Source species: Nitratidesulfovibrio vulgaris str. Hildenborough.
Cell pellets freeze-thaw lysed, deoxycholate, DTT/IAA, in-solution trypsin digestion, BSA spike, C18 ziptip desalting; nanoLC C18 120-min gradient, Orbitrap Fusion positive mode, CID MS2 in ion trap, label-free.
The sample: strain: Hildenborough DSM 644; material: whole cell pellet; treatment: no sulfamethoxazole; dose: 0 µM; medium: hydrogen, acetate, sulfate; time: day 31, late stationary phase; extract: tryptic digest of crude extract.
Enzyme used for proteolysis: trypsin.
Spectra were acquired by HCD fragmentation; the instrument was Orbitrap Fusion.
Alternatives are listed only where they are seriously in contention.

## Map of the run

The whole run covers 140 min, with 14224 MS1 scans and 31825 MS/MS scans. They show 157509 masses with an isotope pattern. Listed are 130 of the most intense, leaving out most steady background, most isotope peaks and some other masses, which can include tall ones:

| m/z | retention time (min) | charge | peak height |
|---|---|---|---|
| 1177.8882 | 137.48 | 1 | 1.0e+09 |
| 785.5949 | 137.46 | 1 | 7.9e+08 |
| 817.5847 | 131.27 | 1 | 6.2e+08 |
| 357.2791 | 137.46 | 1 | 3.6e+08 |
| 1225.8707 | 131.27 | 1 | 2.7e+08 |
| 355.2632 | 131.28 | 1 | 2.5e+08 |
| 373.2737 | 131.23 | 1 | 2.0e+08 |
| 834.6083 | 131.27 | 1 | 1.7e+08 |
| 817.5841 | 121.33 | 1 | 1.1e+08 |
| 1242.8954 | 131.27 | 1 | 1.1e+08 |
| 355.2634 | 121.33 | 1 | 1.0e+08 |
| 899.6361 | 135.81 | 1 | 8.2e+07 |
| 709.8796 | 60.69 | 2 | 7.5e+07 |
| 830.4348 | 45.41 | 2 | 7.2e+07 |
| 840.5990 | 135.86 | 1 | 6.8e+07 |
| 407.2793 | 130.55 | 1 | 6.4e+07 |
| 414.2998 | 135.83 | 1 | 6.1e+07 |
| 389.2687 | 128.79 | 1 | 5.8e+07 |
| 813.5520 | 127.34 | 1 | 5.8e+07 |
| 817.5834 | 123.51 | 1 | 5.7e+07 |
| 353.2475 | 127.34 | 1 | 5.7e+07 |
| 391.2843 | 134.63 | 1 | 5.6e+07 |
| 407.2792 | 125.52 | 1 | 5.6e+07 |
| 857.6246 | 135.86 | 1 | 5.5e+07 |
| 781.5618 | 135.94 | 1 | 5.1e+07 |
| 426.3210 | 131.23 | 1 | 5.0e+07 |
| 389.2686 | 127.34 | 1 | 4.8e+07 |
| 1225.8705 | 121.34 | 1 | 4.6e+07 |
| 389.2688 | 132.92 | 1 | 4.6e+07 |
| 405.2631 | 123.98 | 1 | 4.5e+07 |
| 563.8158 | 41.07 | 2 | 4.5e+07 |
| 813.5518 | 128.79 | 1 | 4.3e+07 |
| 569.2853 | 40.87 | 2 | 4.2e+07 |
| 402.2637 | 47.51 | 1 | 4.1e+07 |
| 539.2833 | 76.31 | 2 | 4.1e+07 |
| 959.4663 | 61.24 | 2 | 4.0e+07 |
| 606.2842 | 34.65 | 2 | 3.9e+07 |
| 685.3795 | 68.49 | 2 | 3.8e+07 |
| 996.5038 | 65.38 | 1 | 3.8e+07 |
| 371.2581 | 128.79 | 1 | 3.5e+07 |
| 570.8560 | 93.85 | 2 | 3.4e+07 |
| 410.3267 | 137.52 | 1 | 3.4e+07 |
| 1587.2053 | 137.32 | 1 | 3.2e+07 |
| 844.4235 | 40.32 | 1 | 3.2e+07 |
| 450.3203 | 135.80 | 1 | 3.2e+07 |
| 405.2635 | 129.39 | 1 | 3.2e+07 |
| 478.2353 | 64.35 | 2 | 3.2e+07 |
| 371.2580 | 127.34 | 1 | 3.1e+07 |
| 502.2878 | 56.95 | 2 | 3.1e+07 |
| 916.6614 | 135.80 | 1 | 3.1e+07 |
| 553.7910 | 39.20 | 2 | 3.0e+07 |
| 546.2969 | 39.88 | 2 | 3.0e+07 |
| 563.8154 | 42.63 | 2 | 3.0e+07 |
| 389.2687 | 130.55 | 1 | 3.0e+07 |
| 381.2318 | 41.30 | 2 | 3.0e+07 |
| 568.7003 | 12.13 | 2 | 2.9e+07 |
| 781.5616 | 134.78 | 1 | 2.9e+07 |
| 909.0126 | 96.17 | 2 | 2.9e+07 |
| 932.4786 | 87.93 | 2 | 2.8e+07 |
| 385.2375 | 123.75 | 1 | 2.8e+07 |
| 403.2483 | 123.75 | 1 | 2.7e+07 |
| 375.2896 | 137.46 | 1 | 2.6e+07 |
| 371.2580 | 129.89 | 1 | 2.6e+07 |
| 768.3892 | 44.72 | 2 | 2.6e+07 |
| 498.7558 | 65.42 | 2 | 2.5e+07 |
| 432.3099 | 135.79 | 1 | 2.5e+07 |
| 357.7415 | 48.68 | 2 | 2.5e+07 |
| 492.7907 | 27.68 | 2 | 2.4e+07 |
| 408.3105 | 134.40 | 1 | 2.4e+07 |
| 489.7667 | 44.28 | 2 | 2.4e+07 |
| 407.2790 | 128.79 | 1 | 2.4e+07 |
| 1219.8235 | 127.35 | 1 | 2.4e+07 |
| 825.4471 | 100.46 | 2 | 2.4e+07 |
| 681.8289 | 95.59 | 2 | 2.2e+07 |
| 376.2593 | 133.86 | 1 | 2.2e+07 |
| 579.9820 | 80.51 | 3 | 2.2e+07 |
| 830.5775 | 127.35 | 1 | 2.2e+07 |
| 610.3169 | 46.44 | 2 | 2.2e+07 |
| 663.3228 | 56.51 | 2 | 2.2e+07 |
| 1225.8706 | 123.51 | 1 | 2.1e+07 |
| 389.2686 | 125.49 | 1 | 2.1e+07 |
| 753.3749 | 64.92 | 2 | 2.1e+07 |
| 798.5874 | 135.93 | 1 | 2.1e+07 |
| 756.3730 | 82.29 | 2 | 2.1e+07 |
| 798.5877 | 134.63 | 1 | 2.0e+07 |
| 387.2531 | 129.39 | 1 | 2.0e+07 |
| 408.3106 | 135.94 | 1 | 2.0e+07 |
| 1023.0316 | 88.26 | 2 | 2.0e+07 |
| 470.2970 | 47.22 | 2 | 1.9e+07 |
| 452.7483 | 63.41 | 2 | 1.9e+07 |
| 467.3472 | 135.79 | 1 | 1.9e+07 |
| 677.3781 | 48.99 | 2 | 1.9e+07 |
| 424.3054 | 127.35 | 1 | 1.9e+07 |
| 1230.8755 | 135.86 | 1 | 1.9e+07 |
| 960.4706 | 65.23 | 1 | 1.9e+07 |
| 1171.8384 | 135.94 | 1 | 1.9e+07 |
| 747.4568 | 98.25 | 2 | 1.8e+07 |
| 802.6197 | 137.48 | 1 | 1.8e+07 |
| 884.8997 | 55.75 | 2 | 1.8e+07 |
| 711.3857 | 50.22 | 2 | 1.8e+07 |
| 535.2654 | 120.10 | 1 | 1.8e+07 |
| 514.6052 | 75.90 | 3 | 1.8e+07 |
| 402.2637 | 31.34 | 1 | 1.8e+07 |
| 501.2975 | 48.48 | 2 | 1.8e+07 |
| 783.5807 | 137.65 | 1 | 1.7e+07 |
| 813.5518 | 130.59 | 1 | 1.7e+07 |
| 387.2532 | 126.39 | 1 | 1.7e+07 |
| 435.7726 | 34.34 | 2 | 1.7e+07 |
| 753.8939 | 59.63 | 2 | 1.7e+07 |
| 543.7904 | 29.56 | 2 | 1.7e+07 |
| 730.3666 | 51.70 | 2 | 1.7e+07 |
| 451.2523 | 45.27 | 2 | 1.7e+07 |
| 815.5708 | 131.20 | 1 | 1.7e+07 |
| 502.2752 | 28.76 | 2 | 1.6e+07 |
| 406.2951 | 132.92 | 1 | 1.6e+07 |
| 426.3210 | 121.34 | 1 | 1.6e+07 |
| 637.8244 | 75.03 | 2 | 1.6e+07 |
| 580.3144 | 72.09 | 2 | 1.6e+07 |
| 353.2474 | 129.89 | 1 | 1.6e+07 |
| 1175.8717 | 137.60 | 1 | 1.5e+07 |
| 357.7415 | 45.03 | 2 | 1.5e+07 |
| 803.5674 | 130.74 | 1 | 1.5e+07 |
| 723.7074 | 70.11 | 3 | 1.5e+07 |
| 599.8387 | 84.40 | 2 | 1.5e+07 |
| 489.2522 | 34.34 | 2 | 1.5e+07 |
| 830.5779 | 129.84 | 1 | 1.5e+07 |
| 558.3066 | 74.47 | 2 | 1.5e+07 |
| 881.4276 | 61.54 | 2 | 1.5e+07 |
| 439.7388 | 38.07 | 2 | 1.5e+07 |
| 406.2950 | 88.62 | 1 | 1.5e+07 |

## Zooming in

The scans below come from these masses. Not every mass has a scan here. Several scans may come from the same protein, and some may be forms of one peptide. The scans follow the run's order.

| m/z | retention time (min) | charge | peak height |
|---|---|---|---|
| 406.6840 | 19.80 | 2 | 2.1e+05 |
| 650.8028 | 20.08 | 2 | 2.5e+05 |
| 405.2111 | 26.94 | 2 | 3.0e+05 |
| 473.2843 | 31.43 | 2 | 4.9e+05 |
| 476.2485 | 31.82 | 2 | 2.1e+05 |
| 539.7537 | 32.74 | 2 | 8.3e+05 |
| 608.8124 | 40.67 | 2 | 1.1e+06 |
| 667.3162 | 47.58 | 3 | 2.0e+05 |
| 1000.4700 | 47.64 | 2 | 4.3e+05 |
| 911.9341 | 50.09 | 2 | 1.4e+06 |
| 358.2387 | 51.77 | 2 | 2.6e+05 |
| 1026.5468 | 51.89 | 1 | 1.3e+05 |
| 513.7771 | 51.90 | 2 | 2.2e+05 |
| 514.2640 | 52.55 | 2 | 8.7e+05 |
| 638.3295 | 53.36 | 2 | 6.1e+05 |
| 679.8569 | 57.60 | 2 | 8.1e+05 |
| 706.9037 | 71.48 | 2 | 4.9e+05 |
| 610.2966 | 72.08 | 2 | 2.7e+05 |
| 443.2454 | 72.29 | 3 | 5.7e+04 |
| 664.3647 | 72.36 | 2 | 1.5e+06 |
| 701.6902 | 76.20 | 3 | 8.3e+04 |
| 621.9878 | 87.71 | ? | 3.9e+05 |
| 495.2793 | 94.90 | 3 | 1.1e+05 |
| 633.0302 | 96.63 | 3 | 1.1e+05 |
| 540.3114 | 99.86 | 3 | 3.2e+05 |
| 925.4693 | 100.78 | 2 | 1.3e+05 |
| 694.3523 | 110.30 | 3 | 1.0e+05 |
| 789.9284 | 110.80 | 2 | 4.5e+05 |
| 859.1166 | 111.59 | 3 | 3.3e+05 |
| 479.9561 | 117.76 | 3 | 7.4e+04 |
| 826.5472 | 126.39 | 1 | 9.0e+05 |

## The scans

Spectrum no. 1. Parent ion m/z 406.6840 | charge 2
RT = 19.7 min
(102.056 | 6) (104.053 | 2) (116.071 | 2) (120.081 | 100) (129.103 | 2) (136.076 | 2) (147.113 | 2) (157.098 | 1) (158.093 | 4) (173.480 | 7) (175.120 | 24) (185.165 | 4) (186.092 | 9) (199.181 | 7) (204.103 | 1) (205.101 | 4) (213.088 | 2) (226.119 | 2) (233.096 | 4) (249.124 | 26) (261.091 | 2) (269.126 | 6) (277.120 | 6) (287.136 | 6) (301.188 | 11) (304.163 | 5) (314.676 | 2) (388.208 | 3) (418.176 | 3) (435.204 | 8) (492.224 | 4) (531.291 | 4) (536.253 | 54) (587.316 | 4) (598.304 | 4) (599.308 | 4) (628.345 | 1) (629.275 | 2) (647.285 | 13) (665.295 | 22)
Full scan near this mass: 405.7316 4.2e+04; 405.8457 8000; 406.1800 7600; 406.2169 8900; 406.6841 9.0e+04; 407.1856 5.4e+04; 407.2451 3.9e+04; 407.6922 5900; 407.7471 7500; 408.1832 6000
Fragment ions: nothing assigned
Candidate peptides: unassigned

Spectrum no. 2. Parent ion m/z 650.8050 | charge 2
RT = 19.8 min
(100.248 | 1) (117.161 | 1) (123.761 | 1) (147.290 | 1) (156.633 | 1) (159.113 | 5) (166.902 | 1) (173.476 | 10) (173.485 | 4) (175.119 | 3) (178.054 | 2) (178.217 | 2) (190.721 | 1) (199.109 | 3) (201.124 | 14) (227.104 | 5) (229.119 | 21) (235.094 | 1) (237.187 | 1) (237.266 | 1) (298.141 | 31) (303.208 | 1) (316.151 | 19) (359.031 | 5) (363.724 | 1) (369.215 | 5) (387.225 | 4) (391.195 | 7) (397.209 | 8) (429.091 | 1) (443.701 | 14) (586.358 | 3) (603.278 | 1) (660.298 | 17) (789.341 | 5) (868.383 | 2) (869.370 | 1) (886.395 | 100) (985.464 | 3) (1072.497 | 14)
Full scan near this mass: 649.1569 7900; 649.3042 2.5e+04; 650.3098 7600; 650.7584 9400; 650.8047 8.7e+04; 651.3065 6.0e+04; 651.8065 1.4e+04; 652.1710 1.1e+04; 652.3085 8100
Fragment ions: nothing assigned
Candidate peptides: unassigned

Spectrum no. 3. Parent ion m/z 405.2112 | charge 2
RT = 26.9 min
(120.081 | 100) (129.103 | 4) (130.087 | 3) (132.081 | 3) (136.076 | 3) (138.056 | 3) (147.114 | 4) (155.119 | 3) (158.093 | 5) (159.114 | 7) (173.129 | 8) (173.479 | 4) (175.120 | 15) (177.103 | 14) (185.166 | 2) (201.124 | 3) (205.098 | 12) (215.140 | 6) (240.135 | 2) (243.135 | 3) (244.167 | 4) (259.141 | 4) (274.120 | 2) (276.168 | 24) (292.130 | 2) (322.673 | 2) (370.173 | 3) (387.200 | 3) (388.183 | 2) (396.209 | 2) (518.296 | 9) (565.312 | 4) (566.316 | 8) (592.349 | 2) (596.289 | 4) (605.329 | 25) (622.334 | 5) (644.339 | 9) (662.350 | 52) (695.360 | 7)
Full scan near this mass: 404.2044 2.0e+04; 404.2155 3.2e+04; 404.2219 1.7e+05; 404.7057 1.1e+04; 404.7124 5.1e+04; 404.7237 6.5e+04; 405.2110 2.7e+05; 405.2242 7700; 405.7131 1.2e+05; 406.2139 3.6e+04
Fragment ions: 175.120: y1 +R | 276.168: y2 +T | 518.296: y4 +IE | 605.329: y5 +S | 662.350: y6 +G | 205.098: b2 +FG | 292.130: b3 +S | 158.093: y1-NH3 | 259.141: y2-NH3 | 387.200: y3-H2O | 388.183: y3-NH3 | 644.339: y6-H2O | 322.673: y6-H2O++ | 274.120: b3-H2O | 177.103: a2 | 396.209: precursor-H2O++ | 173.129: int SI-CO | 201.124: int SI | 215.140: int IE-CO | 243.135: int IE | 120.081: F immonium
Candidate peptides:
1. FGSIETR | high
From: Formate dehydrogenase, beta subunit, putative (DVU_2481, Q728X1)

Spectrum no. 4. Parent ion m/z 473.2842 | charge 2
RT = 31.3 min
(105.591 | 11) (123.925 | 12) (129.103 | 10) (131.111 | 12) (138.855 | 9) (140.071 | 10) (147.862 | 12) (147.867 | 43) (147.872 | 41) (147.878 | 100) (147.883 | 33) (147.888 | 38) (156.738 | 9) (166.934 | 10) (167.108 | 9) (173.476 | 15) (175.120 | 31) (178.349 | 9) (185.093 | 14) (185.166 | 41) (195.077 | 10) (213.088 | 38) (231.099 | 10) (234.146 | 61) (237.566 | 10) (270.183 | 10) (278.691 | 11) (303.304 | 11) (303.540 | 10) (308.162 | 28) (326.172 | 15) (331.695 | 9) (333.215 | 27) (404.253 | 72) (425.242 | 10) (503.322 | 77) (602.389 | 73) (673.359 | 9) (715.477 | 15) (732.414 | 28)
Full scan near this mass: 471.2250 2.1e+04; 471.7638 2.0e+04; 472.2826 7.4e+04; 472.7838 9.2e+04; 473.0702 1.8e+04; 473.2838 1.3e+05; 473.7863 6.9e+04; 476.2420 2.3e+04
Fragment ions: 234.146: y2 +SK | 333.215: y3 +V | 404.253: y4 +A | 503.322: y5 +V | 602.389: y6 +V | 715.477: y7 +I | 231.099: b2 +ET | 129.103: y1-H2O | 213.088: b2-H2O | 326.172: b3-H2O | 425.242: b4-H2O | 270.183: int VVA
Candidate peptides:
1. ETIVVAVSK | high
From: Glucose-6-phosphate isomerase (pgi, Q725H4)

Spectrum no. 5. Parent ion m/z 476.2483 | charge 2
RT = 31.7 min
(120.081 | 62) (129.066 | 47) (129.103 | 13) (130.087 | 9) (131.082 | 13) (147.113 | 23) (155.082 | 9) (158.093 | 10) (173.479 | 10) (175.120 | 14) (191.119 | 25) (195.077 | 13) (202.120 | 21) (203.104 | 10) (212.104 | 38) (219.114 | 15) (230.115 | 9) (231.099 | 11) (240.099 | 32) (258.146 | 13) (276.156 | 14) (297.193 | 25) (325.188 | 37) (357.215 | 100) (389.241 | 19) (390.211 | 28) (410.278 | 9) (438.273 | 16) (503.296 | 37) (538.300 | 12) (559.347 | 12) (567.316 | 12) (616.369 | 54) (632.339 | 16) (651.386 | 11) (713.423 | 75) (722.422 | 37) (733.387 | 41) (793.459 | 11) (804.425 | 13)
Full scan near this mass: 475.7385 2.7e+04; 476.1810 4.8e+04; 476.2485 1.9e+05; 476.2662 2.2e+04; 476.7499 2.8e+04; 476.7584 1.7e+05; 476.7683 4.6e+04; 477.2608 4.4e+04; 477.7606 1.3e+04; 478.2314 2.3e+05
Fragment ions: 175.120: y1 +R | 390.211: y4 +SAG | 503.296: y5 +L | 632.339: y6 +E | 733.387: y7 +T | 804.425: y8 +A | 219.114: b2 +FA | 158.093: y1-NH3 | 191.119: a2 | 120.081: F immonium
Candidate peptides:
1. FATELSAGR | high
From: Glucose-6-phosphate isomerase (pgi, Q725H4)

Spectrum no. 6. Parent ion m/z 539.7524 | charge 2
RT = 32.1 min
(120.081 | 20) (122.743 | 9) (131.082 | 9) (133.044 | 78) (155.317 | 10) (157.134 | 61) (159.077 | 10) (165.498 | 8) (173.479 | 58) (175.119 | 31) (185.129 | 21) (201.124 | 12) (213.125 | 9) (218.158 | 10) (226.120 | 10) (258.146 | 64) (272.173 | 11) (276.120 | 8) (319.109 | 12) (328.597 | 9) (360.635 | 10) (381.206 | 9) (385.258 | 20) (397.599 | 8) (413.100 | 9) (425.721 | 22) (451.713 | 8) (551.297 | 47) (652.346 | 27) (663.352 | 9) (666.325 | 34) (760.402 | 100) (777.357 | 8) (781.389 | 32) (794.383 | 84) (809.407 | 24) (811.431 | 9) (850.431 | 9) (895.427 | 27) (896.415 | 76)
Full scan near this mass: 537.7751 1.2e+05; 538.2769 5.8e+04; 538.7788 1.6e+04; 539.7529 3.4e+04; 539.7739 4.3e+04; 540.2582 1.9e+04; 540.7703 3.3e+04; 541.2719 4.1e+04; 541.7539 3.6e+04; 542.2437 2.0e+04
Fragment ions: 175.119: y1 +R | 272.173: y2 +P | 385.258: y3 +I | 663.352: y5 +YD | 760.402: y6 +P | 159.077: b2 +SA | 319.109: b3 +C[Carbamidomethyl] | 451.713: y7-H2O++ | 131.082: a2 | 133.044: C(cam) immonium
Candidate peptides:
1. SAC[Carbamidomethyl]PYDIPR | high
From: Formate dehydrogenase, beta subunit, putative (DVU_2481, Q728X1)

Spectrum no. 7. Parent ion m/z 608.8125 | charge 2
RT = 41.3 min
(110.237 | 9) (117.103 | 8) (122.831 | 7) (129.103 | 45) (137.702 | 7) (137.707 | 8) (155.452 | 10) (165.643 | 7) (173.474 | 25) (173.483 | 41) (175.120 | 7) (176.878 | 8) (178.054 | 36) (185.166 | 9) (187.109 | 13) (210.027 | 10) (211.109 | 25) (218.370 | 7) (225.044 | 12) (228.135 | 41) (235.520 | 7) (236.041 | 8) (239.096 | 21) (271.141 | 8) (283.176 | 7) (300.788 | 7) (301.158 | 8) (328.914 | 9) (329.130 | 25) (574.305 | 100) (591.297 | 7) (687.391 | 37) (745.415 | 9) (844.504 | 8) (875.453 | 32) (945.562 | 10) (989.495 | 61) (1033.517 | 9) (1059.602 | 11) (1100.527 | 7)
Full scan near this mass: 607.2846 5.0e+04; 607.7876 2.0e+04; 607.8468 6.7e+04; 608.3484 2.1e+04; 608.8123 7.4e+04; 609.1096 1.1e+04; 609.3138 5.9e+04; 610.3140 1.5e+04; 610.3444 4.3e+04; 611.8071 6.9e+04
Fragment ions: 574.305: y5 | 687.391: y6 +L | 875.453: y8 +GM | 989.495: y9 +N | 228.135: b2 +VQ | 129.103: y1-H2O | 1100.527: y10-NH3 | 211.109: b2-NH3 | 329.130: int PAC[Carbamidomethyl]
Candidate peptides:
1. VQNGMLPAC[Carbamidomethyl]VK | fairly high
From: Formate dehydrogenase, beta subunit, putative (DVU_2481, Q728X1)

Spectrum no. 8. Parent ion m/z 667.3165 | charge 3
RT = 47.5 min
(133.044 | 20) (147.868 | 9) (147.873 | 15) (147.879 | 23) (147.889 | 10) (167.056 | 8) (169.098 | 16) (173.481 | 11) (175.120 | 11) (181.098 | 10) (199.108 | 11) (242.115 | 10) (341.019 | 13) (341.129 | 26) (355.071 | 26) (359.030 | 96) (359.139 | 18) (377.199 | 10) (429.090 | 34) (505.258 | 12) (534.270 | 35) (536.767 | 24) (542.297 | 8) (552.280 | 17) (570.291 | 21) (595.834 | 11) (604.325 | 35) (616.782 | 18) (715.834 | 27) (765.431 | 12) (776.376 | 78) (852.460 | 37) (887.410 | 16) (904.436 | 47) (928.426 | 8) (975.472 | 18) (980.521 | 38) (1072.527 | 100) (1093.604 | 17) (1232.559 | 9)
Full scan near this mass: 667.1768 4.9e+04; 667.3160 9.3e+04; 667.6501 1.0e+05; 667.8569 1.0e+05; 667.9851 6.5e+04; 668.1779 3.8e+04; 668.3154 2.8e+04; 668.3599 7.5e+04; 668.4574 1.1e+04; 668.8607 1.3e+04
Fragment ions: 175.120: y1 +R | 377.199: y3 +MA | 505.258: y4 +Q | 604.325: y5 +V | 776.376: y7 +GD | 904.436: y8 +Q | 975.472: y9 +A | 1072.527: y10 +P | 536.767: y10++ | 1232.559: y11 +C[Carbamidomethyl] | 616.782: y11++ | 715.834: y13++ +PT | 570.291: b7 | 928.426: b10 +PTC[Carbamidomethyl] | 887.410: y8-NH3 | 552.280: b7-H2O | 542.297: a7 | 169.098: int PA | 181.098: int PT-H2O | 199.108: int PT | 242.115: int GPS | 341.129: int PTC[Carbamidomethyl]-H2O | 359.139: int PTC[Carbamidomethyl] | 133.044: C(cam) immonium
Candidate peptides:
1. GGPSTGLPTC[Carbamidomethyl]PAQGDVQMAR | high
From: Pyruvate ferredoxin oxidoreductase, alpha subunit, putative (DVU_1945, Q72AP7)

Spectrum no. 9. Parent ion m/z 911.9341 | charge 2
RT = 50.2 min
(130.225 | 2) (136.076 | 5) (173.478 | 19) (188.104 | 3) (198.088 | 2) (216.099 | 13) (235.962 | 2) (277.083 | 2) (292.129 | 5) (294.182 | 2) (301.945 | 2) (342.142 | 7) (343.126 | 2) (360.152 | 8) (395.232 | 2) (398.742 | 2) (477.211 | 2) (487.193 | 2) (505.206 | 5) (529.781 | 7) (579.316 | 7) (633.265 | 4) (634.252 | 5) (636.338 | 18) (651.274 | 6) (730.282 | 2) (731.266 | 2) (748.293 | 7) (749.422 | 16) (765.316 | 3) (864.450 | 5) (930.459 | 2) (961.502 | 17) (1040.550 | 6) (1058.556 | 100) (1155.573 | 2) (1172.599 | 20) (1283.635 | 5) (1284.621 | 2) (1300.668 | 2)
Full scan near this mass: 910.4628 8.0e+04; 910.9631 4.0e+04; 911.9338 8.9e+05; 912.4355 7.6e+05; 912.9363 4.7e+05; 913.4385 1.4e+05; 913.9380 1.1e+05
Fragment ions: 294.182: y2 +FK | 395.232: y3 +T | 579.316: y5 +PS | 636.338: y6 +G | 749.422: y7 +L | 864.450: y8 +D | 961.502: y9 +P | 1058.556: y10 +P | 529.781: y10++ | 1172.599: y11 +N | 1300.668: y12 +Q | 216.099: b2 +NT | 360.152: b4 +GS | 651.274: b6 +YQ | 765.316: b7 +N | 1040.550: y10-H2O | 1155.573: y11-NH3 | 1283.635: y12-NH3 | 198.088: b2-H2O | 342.142: b4-H2O | 343.126: b4-NH3 | 505.206: b5-H2O | 633.265: b6-H2O | 634.252: b6-NH3 | 748.293: b7-NH3 | 188.104: a2 | 292.129: int YQ | 136.076: Y immonium
Candidate peptides:
1. NTGSYQNPPDLGPSTFK | high
From: Formate dehydrogenase, beta subunit, putative (DVU_2481, Q728X1)

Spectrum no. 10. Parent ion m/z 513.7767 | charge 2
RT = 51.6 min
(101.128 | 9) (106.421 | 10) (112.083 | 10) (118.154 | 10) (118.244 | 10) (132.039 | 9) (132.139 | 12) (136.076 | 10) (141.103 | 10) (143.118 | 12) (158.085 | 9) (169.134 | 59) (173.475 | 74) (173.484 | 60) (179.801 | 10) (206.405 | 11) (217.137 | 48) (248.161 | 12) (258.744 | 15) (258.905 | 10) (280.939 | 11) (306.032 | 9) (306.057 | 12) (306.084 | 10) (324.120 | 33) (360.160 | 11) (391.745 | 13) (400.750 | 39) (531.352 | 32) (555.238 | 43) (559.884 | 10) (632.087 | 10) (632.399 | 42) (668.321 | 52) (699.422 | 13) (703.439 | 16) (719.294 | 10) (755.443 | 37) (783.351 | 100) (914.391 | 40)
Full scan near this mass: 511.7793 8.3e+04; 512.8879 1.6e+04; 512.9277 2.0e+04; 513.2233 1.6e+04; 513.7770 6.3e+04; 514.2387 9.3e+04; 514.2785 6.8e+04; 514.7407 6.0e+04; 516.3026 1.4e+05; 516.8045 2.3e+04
Fragment ions: 248.161: y2 +TK | 531.352: y5 +GLL | 632.399: y6 +T | 703.439: y7 +A | 400.750: y8++ +P | 324.120: b3 +[Gln->pyro-Glu]-QDP | 391.745: y8-H2O++
Candidate peptides:
1. [Gln->pyro-Glu]-QDPATGLLTK | high
From: Formate dehydrogenase, beta subunit, putative (DVU_2481, Q728X1)
Apparently also in the isolation window: LMDIGC[Carbamidomethyl]YR [z=2] - 360.160: b3 | 555.238: y4 | 668.321: y5 | 783.351: y6 | 914.391: y7

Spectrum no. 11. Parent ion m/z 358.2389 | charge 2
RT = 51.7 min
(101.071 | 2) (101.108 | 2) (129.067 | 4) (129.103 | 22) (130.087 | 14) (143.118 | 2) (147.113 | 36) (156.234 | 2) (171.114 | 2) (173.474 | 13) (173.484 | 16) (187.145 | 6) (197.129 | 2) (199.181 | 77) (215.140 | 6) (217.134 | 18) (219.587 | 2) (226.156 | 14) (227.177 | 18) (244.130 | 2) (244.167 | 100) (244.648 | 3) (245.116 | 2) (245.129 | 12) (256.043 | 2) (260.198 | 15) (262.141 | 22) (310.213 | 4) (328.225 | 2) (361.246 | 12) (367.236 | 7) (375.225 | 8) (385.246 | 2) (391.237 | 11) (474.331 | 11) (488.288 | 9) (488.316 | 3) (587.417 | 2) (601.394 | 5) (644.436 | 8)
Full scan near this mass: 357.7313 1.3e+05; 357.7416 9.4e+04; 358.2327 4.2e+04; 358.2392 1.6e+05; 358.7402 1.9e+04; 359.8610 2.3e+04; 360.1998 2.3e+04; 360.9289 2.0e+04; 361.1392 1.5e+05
Fragment ions: 147.113: y1 +K | 260.198: y2 +L | 361.246: y3 +T | 474.331: y4 +L | 587.417: y5 +L | 644.436: y6 +G | 129.067: b2 +AG | 129.103: y1-H2O | 130.087: y1-NH3 | 101.071: a2 | 310.213: int LLT-H2O | 328.225: int LLT | 385.246: int GLLT | 101.108: K immonium
Candidate peptides:
1. AGLLTLK | high
From: Pyruvate ferredoxin oxidoreductase, alpha subunit, putative (DVU_1945, Q72AP7)

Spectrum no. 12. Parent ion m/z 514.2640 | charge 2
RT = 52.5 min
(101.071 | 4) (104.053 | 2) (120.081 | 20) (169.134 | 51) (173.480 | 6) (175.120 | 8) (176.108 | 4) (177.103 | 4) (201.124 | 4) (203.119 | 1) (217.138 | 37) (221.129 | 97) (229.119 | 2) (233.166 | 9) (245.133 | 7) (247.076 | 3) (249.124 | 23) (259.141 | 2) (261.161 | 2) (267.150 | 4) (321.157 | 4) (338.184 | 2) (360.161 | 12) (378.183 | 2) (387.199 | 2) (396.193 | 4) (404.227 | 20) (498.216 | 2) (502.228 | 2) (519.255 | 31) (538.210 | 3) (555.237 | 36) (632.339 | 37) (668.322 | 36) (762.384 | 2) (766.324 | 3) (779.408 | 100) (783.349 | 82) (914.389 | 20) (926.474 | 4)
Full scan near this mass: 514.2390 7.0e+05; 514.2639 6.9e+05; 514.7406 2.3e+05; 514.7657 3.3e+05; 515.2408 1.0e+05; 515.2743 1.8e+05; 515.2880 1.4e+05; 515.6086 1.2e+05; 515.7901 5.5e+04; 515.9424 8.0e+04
Fragment ions: 175.120: y1 +R | 404.227: y3 +QT | 519.255: y4 +D | 632.339: y5 +I | 779.408: y6 +F | 926.474: y7 +F | 249.124: b2 +TF | 396.193: b3 +F | 259.141: y2-NH3 | 387.199: y3-NH3 | 502.228: y4-NH3 | 762.384: y6-NH3 | 378.183: b3-H2O | 221.129: a2 | 201.124: int ID-CO | 229.119: int ID | 233.166: int FI-CO | 261.161: int FI | 101.071: Q immonium | 120.081: F immonium
Candidate peptides:
1. TFFIDQTR | high
From: Formate dehydrogenase, beta subunit, putative (DVU_2481, Q728X1)
Apparently also in the isolation window: LMDIGC[Carbamidomethyl]YR [z=2] - 245.133: b2 | 338.184: y2 | 360.161: b3 | 498.216: y3 | 555.237: y4 | 668.322: y5 | 783.349: y6 | 914.389: y7

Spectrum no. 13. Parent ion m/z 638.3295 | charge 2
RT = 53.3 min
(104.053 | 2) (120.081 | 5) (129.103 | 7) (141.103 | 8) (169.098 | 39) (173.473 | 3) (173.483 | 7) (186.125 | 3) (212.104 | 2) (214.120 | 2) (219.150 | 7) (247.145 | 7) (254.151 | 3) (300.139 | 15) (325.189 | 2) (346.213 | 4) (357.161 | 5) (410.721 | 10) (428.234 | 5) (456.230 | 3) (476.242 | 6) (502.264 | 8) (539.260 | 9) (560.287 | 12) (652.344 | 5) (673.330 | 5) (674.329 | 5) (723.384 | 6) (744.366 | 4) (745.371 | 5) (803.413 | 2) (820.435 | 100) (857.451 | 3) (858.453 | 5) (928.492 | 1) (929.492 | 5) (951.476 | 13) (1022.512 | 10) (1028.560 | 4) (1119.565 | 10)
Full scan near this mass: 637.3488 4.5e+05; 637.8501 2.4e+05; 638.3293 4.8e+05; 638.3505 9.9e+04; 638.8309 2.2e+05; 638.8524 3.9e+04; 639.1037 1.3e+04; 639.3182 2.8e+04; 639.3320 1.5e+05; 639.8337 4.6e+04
Fragment ions: 539.260: y5 | 652.344: y6 +I | 723.384: y7 +A | 820.435: y8 +P | 410.721: y8++ | 951.476: y9 +M | 476.242: y9++ | 1022.512: y10 +A | 1119.565: y11 +P | 560.287: y11++ | 254.151: b3 +GVP | 325.189: b4 +A | 456.230: b5 +M | 803.413: y8-NH3 | 129.103: a2 | 428.234: a5 | 141.103: int PA-CO | 169.098: int PA | 300.139: int PAM | 104.053: M immonium
Candidate peptides:
1. GVPAMPAIGSGYR | high
From: Pyruvate ferredoxin oxidoreductase, alpha subunit, putative (DVU_1945, Q72AP7)
Apparently also in the isolation window: FVVALAGNPNSGK [z=2] - 247.145: b2 | 346.213: b3 | 502.264: y5 | 673.330: y7 | 744.366: y8 | 857.451: y9 | 928.492: y10

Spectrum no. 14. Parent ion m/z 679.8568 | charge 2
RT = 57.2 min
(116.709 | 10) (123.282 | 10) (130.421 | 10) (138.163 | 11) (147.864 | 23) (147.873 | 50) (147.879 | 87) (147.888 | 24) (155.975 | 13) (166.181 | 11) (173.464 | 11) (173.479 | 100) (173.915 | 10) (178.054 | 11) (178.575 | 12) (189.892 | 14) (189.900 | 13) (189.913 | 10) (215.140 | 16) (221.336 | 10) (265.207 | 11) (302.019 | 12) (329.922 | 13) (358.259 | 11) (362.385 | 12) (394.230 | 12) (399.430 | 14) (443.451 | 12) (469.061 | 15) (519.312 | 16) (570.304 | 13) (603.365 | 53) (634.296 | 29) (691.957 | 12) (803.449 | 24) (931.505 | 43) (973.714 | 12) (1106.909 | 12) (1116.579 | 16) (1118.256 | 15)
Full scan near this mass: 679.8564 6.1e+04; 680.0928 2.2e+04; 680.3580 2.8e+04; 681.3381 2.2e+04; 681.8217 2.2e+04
Fragment ions: 603.365: y5 | 803.449: y7 +EA | 931.505: y8 +Q | 1116.579: y10 +GQ | 215.140: a2
Candidate peptides:
1. LEGQQEAPFALR | fairly high
From: Glucose-6-phosphate isomerase (pgi, Q725H4)

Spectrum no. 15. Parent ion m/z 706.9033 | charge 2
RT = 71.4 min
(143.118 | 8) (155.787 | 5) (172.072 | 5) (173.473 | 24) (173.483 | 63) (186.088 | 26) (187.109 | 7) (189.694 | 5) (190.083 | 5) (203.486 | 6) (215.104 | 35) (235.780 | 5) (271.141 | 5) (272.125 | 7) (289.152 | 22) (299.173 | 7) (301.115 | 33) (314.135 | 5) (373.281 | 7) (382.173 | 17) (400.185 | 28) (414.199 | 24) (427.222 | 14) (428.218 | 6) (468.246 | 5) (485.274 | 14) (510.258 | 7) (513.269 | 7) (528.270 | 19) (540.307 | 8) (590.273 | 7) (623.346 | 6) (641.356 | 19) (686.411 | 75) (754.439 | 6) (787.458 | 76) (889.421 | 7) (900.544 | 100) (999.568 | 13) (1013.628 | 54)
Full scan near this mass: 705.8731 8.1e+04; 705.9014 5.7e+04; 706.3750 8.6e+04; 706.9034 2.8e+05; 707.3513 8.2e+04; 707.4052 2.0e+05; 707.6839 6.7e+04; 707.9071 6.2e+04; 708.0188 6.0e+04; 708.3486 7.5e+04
Fragment ions: 373.281: y3 +ILK | 686.411: y6 +PSE | 787.458: y7 +T | 900.544: y8 +I | 1013.628: y9 +I | 215.104: b2 +VD | 272.125: b3 +G | 400.185: b4 +Q | 513.269: b5 +I | 382.173: b4-H2O | 187.109: a2 | 485.274: a5 | 186.088: int GQ | 299.173: int GQI | 301.115: int DGQ | 314.135: int PSE | 414.199: int DGQI | 427.222: int PSEI | 540.307: int PSEIL
Candidate peptides:
1. VDGQIITPSEILK | high
From: Pyruvate ferredoxin oxidoreductase, alpha subunit, putative (DVU_1945, Q72AP7)

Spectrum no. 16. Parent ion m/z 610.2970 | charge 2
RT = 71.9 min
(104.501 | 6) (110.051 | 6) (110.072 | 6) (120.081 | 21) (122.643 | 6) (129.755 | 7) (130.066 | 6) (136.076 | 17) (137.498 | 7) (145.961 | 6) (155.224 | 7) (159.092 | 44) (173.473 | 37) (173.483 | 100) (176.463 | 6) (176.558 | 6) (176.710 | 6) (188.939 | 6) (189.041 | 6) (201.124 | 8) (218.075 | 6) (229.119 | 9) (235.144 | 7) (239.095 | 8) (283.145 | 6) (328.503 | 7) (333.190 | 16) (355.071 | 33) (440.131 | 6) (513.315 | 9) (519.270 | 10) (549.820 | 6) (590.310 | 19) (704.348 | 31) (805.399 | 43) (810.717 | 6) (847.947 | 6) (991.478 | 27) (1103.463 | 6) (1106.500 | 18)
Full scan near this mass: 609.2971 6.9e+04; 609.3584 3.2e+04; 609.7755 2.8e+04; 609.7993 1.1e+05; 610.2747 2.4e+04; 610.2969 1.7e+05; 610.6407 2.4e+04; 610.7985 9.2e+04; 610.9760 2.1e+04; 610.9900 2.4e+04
Fragment ions: 333.190: y3 +TGR | 519.270: y4 +W | 590.310: y5 +A | 704.348: y6 +N | 805.399: y7 +T | 991.478: y8 +W | 1106.500: y9 +D | 229.119: b2 +LD | 201.124: a2 | 159.092: W immonium
Candidate peptides:
1. LDWTNAWTGR | high
From: Glucose-6-phosphate isomerase (pgi, Q725H4)

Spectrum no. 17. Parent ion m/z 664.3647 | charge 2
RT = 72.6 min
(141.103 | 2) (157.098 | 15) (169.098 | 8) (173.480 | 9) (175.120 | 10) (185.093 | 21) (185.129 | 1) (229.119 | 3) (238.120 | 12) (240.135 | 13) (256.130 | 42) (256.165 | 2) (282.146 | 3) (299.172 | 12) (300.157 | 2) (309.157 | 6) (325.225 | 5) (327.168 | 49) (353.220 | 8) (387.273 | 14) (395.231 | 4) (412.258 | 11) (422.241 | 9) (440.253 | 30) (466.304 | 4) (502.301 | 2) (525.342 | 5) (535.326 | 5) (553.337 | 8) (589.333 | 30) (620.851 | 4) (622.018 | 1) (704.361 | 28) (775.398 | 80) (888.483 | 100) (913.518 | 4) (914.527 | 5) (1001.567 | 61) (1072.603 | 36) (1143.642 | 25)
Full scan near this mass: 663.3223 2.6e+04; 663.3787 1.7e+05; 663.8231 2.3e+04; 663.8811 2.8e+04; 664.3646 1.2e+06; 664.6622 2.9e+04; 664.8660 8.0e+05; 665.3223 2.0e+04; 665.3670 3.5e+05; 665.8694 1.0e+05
Fragment ions: 175.120: y1 +R | 387.273: y3 +LV | 502.301: y4 +D | 589.333: y5 +S | 704.361: y6 +D | 775.398: y7 +A | 888.483: y8 +L | 1001.567: y9 +L | 1072.603: y10 +A | 1143.642: y11 +A | 620.851: y12++ +P | 185.093: b2 +SP | 256.130: b3 +A | 327.168: b4 +A | 440.253: b5 +L | 553.337: b6 +L | 238.120: b3-H2O | 309.157: b4-H2O | 422.241: b5-H2O | 535.326: b6-H2O | 157.098: a2 | 299.172: a4 | 412.258: a5 | 525.342: a6 | 141.103: int PA-CO | 169.098: int PA | 185.129: int AL | 229.119: int DL | 240.135: int PAA | 256.165: int AAL | 300.157: int LAD | 353.220: int PAAL | 466.304: int PAALL
Candidate peptides:
1. SPAALLADSDLVR | high
From: Formate dehydrogenase, beta subunit, putative (DVU_2481, Q728X1)

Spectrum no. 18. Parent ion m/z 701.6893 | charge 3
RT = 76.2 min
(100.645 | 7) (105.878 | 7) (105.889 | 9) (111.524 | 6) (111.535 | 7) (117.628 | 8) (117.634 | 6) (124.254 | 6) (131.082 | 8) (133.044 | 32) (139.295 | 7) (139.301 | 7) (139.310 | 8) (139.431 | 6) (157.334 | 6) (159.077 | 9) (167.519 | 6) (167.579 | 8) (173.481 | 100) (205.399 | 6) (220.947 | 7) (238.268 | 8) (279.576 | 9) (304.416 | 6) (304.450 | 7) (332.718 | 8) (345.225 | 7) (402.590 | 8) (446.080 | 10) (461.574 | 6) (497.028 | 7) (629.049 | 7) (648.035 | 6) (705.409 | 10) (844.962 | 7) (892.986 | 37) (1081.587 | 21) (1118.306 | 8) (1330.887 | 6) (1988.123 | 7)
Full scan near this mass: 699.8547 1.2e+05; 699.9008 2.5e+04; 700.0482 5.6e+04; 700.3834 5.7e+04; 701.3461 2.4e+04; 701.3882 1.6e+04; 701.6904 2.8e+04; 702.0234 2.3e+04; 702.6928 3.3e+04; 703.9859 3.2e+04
Fragment ions: 705.409: y13++ | 892.986: y16++ +PYD | 159.077: b2 +SA | 131.082: a2 | 133.044: C(cam) immonium
Candidate peptides:
1. SAC[Carbamidomethyl]PYDIPRQDPATGLLTK | low
From: Formate dehydrogenase, beta subunit, putative (DVU_2481, Q728X1), if the peptide is right

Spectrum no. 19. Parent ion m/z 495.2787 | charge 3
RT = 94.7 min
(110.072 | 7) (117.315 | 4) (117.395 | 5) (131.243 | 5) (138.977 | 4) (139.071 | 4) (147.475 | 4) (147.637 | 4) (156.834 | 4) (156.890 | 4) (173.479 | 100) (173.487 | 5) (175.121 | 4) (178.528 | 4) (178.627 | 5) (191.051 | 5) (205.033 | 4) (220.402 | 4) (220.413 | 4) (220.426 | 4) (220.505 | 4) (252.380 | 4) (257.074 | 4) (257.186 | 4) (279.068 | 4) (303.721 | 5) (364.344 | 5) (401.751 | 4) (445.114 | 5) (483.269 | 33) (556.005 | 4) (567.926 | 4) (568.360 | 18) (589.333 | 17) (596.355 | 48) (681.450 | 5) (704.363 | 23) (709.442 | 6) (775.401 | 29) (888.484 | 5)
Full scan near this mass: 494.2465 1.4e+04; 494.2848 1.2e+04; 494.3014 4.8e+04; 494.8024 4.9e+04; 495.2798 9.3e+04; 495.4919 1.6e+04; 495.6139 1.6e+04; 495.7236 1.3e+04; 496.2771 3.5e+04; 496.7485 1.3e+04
Against scan 17, this peptide measures about 156.10 Da heavier. Recurring here: scan 17's y1, y5, y6, y7 and y8. Moved by the same mass: scan 17's b4 to 483.269 (b5 here), b5 to 596.355 (b6 here), b6 to 709.442 (b7 here).
Fragment ions: 175.121: y1 +R | 589.333: y5 | 704.363: y6 +D | 775.401: y7 +A | 888.484: y8 +L | 483.269: b5 | 596.355: b6 +L | 709.442: b7 +L | 568.360: a6 | 681.450: a7
Candidate peptides:
1. RSPAALLADSDLVR | fairly high
From: Formate dehydrogenase, beta subunit, putative (DVU_2481, Q728X1)

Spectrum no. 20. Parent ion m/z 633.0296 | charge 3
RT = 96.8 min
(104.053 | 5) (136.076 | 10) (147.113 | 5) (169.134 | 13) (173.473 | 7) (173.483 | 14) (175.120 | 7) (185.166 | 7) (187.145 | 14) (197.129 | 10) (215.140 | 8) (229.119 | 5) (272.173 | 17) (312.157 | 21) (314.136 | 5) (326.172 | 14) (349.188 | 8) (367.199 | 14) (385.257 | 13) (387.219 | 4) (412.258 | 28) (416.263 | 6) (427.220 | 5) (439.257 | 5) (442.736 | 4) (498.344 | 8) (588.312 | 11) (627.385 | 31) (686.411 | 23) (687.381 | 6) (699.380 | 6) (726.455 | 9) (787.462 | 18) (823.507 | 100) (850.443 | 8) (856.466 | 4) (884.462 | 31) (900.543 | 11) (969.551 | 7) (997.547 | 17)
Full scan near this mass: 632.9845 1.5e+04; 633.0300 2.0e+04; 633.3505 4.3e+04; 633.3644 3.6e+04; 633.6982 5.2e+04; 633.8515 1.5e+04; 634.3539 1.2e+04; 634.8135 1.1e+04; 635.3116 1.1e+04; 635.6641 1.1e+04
Relative to scan 15, the neutral mass is about 484.27 Da heavier. The peaks in common include scan 15's y6, y7 and y8. Shifted by that mass: that scan's b2 to 699.380 (b6 here), b4 to 884.462 (b8 here), b5 to 997.547 (b9 here).
Fragment ions: 147.113: y1 +K | 187.145: y3++ +IL | 686.411: y6 +PSE | 787.462: y7 +T | 900.543: y8 +I | 215.140: b2 +TI | 699.380: b6 | 884.462: b8 +GQ | 442.736: b8++ | 997.547: b9 +I | 197.129: b2-H2O | 312.157: b3-NH3 | 856.466: a8 | 969.551: a9 | 314.136: int PSE | 412.258: int GQII | 427.220: int PSEI
Candidate peptides:
1. TINRVDGQIITPSEILK | high
From: Pyruvate ferredoxin oxidoreductase, alpha subunit, putative (DVU_1945, Q72AP7)

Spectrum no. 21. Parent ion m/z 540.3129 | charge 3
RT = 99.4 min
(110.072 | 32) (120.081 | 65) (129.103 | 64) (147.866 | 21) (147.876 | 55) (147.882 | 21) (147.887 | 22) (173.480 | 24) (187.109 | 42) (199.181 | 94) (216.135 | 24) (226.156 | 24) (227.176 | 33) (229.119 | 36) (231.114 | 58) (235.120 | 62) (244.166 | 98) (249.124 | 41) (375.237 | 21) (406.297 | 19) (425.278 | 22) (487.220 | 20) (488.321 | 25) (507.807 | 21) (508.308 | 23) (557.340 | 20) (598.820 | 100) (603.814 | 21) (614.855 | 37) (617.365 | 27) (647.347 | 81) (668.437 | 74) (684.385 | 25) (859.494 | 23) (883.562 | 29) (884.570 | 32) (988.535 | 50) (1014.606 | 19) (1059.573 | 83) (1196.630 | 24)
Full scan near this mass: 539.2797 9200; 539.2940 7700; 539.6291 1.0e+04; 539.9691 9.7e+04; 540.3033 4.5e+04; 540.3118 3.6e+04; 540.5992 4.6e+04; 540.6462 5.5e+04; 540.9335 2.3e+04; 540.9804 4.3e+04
Fragment ions: 375.237: y3 +ISR | 488.321: y4 +I | 617.365: y5 +E | 859.494: y7 +EL | 988.535: y8 +E | 1059.573: y9 +A | 1196.630: y10 +H | 598.820: y10++ | 647.347: y11++ +P | 227.176: b2 +II | 199.181: a2 | 110.072: H immonium
Candidate peptides:
1. IIVPHAEELEIISR | high
From: Pyruvate ferredoxin oxidoreductase, alpha subunit, putative (DVU_1945, Q72AP7)

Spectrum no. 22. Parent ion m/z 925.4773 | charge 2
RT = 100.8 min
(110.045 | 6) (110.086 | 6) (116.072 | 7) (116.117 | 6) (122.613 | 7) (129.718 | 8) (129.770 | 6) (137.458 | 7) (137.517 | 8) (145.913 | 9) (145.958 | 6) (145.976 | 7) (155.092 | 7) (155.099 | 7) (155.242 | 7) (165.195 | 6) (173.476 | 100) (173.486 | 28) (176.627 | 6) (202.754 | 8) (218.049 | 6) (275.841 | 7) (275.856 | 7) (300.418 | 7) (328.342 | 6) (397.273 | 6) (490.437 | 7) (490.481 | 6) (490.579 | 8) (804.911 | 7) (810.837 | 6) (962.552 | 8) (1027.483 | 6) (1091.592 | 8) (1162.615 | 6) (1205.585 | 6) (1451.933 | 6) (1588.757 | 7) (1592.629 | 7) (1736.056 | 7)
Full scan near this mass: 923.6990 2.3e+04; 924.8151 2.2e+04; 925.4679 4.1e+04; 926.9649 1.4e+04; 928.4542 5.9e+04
Fragment ions: 962.552: y10 | 1091.592: y11 +E | 1162.615: y12 +A | 804.911: y16++
Candidate peptides:
1. LGAPGYEAEGSALAGFLAR | low
From: Glucose-6-phosphate isomerase (pgi, Q725H4), if the peptide is right

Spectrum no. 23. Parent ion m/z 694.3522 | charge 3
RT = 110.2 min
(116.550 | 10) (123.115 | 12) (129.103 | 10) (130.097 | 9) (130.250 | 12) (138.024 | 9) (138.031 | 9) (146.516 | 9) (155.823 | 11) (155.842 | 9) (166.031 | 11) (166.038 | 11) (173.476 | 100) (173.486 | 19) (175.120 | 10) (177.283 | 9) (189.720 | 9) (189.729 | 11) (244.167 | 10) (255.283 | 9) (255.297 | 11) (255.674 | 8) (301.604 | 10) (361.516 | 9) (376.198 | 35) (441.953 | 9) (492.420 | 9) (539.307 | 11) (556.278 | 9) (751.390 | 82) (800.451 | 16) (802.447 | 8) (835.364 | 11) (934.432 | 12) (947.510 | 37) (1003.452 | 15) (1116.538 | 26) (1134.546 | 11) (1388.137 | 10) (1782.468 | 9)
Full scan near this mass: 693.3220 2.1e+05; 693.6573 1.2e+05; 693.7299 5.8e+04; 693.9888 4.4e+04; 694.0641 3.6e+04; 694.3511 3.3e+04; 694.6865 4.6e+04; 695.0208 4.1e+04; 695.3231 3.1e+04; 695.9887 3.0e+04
Fragment ions: 175.120: y1 +R | 539.307: y5 | 751.390: y7 +PD | 376.198: y7++ | 947.510: y9 +PV | 835.364: b8 | 934.432: b9 +V | 1134.546: b11 +SL | 1003.452: b10-H2O | 1116.538: b11-H2O
Candidate peptides:
1. [Gln->pyro-Glu]-QEADTHGLVSLPVPDHLGGR | fairly high
From: Glucose-6-phosphate isomerase (pgi, Q725H4)

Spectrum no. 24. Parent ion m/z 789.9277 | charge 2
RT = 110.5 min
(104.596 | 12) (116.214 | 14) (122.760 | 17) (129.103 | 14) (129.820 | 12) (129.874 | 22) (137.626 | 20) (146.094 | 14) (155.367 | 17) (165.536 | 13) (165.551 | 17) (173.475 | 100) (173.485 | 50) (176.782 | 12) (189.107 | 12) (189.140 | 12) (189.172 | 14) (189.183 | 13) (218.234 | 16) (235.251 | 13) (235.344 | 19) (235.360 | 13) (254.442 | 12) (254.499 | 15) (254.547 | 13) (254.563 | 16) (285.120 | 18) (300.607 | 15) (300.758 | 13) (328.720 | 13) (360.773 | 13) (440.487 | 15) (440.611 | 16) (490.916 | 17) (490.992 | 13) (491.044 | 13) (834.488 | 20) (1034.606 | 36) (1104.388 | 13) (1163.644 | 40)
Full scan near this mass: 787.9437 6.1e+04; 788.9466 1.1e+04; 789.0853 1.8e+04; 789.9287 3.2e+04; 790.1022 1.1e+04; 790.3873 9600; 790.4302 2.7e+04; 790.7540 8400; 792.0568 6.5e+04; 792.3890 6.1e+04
Fragment ions: 834.488: y7 | 1034.606: y9 +TV | 1163.644: y10 +E | 285.120: b4-H2O
Candidate peptides:
1. SGGTIETVAQYLLAR | low
From: Glucose-6-phosphate isomerase (pgi, Q725H4), if the peptide is right

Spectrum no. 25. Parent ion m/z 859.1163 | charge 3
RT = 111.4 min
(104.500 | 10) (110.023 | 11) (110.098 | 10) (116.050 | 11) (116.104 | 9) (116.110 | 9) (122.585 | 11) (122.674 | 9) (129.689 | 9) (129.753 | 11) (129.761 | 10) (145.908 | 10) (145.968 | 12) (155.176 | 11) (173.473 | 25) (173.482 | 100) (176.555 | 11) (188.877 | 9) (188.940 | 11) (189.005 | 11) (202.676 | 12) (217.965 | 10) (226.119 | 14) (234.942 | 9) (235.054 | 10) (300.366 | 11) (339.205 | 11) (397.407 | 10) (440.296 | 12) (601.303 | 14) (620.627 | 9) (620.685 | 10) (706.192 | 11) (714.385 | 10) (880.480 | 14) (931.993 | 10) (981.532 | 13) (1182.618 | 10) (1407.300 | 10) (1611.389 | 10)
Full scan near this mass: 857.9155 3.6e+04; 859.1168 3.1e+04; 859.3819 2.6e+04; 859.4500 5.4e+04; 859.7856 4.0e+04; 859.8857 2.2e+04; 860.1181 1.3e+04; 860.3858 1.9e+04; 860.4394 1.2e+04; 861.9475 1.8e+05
Fragment ions: 880.480: y8 | 981.532: y9 +T | 601.303: b6 | 714.385: b7 +I
Candidate peptides:
1. MVADALIPGAIVQDAETGAVLYTEK | low
From: Formate dehydrogenase, beta subunit, putative (DVU_2481, Q728X1), if the peptide is right

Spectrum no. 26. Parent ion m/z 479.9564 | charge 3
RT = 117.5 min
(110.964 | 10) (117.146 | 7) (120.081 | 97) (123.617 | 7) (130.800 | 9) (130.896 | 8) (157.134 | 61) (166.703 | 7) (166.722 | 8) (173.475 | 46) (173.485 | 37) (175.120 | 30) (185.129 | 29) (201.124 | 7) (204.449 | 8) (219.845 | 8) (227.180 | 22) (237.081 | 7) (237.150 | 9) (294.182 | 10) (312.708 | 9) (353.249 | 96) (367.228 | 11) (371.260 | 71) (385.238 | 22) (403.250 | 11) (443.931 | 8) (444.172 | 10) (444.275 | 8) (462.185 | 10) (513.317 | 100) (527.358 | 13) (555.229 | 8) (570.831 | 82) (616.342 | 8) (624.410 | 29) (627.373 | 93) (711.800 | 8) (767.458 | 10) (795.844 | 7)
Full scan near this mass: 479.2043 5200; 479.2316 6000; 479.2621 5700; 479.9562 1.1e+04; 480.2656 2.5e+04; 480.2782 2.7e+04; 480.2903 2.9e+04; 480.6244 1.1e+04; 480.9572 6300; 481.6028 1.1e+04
Fragment ions: 175.120: y1 +R | 513.317: y10++ | 570.831: y11++ +D | 627.373: y12++ +L | 185.129: b2 +AL | 767.458: y7-NH3 | 157.134: a2
Candidate peptides:
1. ALLDGALSVGRPLR | fairly high
From: Glucose-6-phosphate isomerase (pgi, Q725H4)

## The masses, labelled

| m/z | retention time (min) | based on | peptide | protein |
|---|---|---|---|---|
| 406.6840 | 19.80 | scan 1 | unassigned | - |
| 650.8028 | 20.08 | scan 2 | unassigned | - |
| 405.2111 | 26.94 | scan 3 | FGSIETR | Formate dehydrogenase, beta subunit, putative (Q728X1) |
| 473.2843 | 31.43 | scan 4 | ETIVVAVSK | pgi |
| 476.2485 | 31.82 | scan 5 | FATELSAGR | pgi |
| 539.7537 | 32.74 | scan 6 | SAC[Carbamidomethyl]PYDIPR | Formate dehydrogenase, beta subunit, putative (Q728X1) |
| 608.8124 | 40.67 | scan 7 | VQNGMLPAC[Carbamidomethyl]VK | Formate dehydrogenase, beta subunit, putative (Q728X1) |
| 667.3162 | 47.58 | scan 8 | GGPSTGLPTC[Carbamidomethyl]PAQGDVQMAR | Pyruvate ferredoxin oxidoreductase, alpha subunit, putative (Q72AP7) |
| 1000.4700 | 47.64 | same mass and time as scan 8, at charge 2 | GGPSTGLPTC[Carbamidomethyl]PAQGDVQMAR | Pyruvate ferredoxin oxidoreductase, alpha subunit, putative (Q72AP7) |
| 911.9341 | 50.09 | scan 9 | NTGSYQNPPDLGPSTFK | Formate dehydrogenase, beta subunit, putative (Q728X1) |
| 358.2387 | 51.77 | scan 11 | AGLLTLK | Pyruvate ferredoxin oxidoreductase, alpha subunit, putative (Q72AP7) |
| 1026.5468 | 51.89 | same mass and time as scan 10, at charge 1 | [Gln->pyro-Glu]-QDPATGLLTK | Formate dehydrogenase, beta subunit, putative (Q728X1) |
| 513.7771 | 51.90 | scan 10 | [Gln->pyro-Glu]-QDPATGLLTK | Formate dehydrogenase, beta subunit, putative (Q728X1) |
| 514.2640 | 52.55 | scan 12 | TFFIDQTR | Formate dehydrogenase, beta subunit, putative (Q728X1) |
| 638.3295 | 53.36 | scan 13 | GVPAMPAIGSGYR | Pyruvate ferredoxin oxidoreductase, alpha subunit, putative (Q72AP7) |
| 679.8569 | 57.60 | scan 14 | LEGQQEAPFALR | pgi |
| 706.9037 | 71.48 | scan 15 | VDGQIITPSEILK | Pyruvate ferredoxin oxidoreductase, alpha subunit, putative (Q72AP7) |
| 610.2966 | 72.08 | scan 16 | LDWTNAWTGR | pgi |
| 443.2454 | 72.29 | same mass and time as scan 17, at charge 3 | SPAALLADSDLVR | Formate dehydrogenase, beta subunit, putative (Q728X1) |
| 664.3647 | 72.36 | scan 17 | SPAALLADSDLVR | Formate dehydrogenase, beta subunit, putative (Q728X1) |
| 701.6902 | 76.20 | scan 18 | SAC[Carbamidomethyl]PYDIPRQDPATGLLTK (uncertain) | Formate dehydrogenase, beta subunit, putative (Q728X1), if the peptide is right |
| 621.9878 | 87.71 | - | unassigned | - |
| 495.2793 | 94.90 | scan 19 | RSPAALLADSDLVR | Formate dehydrogenase, beta subunit, putative (Q728X1) |
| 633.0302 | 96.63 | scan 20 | TINRVDGQIITPSEILK | Pyruvate ferredoxin oxidoreductase, alpha subunit, putative (Q72AP7) |
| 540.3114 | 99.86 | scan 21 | IIVPHAEELEIISR | Pyruvate ferredoxin oxidoreductase, alpha subunit, putative (Q72AP7) |
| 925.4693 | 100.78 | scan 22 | LGAPGYEAEGSALAGFLAR (uncertain) | pgi, if the peptide is right |
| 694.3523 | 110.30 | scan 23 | [Gln->pyro-Glu]-QEADTHGLVSLPVPDHLGGR | pgi |
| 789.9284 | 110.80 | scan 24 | SGGTIETVAQYLLAR (uncertain) | pgi, if the peptide is right |
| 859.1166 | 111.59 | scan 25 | MVADALIPGAIVQDAETGAVLYTEK (uncertain) | Formate dehydrogenase, beta subunit, putative (Q728X1), if the peptide is right |
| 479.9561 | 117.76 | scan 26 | ALLDGALSVGRPLR | pgi |
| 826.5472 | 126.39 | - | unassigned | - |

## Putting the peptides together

- Scans 3, 6, 7, 9, 10, 12, 17 and 19: 8 peptides of Formate dehydrogenase, beta subunit, putative (DVU_2481, Q728X1). These scans cover residues 28-35, 52-75, 142-160, 168-178 and 207-220 of its 260 residues. Scans 18 and 25 may belong here too.
- Scans 4, 5, 14, 16, 23 and 26: 6 peptides of Glucose-6-phosphate isomerase (pgi, Q725H4). These scans cover residues 7-28, 36-44, 128-136, 179-198 and 219-232 of its 447 residues. Scans 22 and 24 may belong here too.
- Scans 8, 11, 13, 15, 20 and 21: 6 peptides of Pyruvate ferredoxin oxidoreductase, alpha subunit, putative (DVU_1945, Q72AP7). These scans cover residues 117-136, 189-202, 221-233, 311-317 and 363-379 of its 382 residues.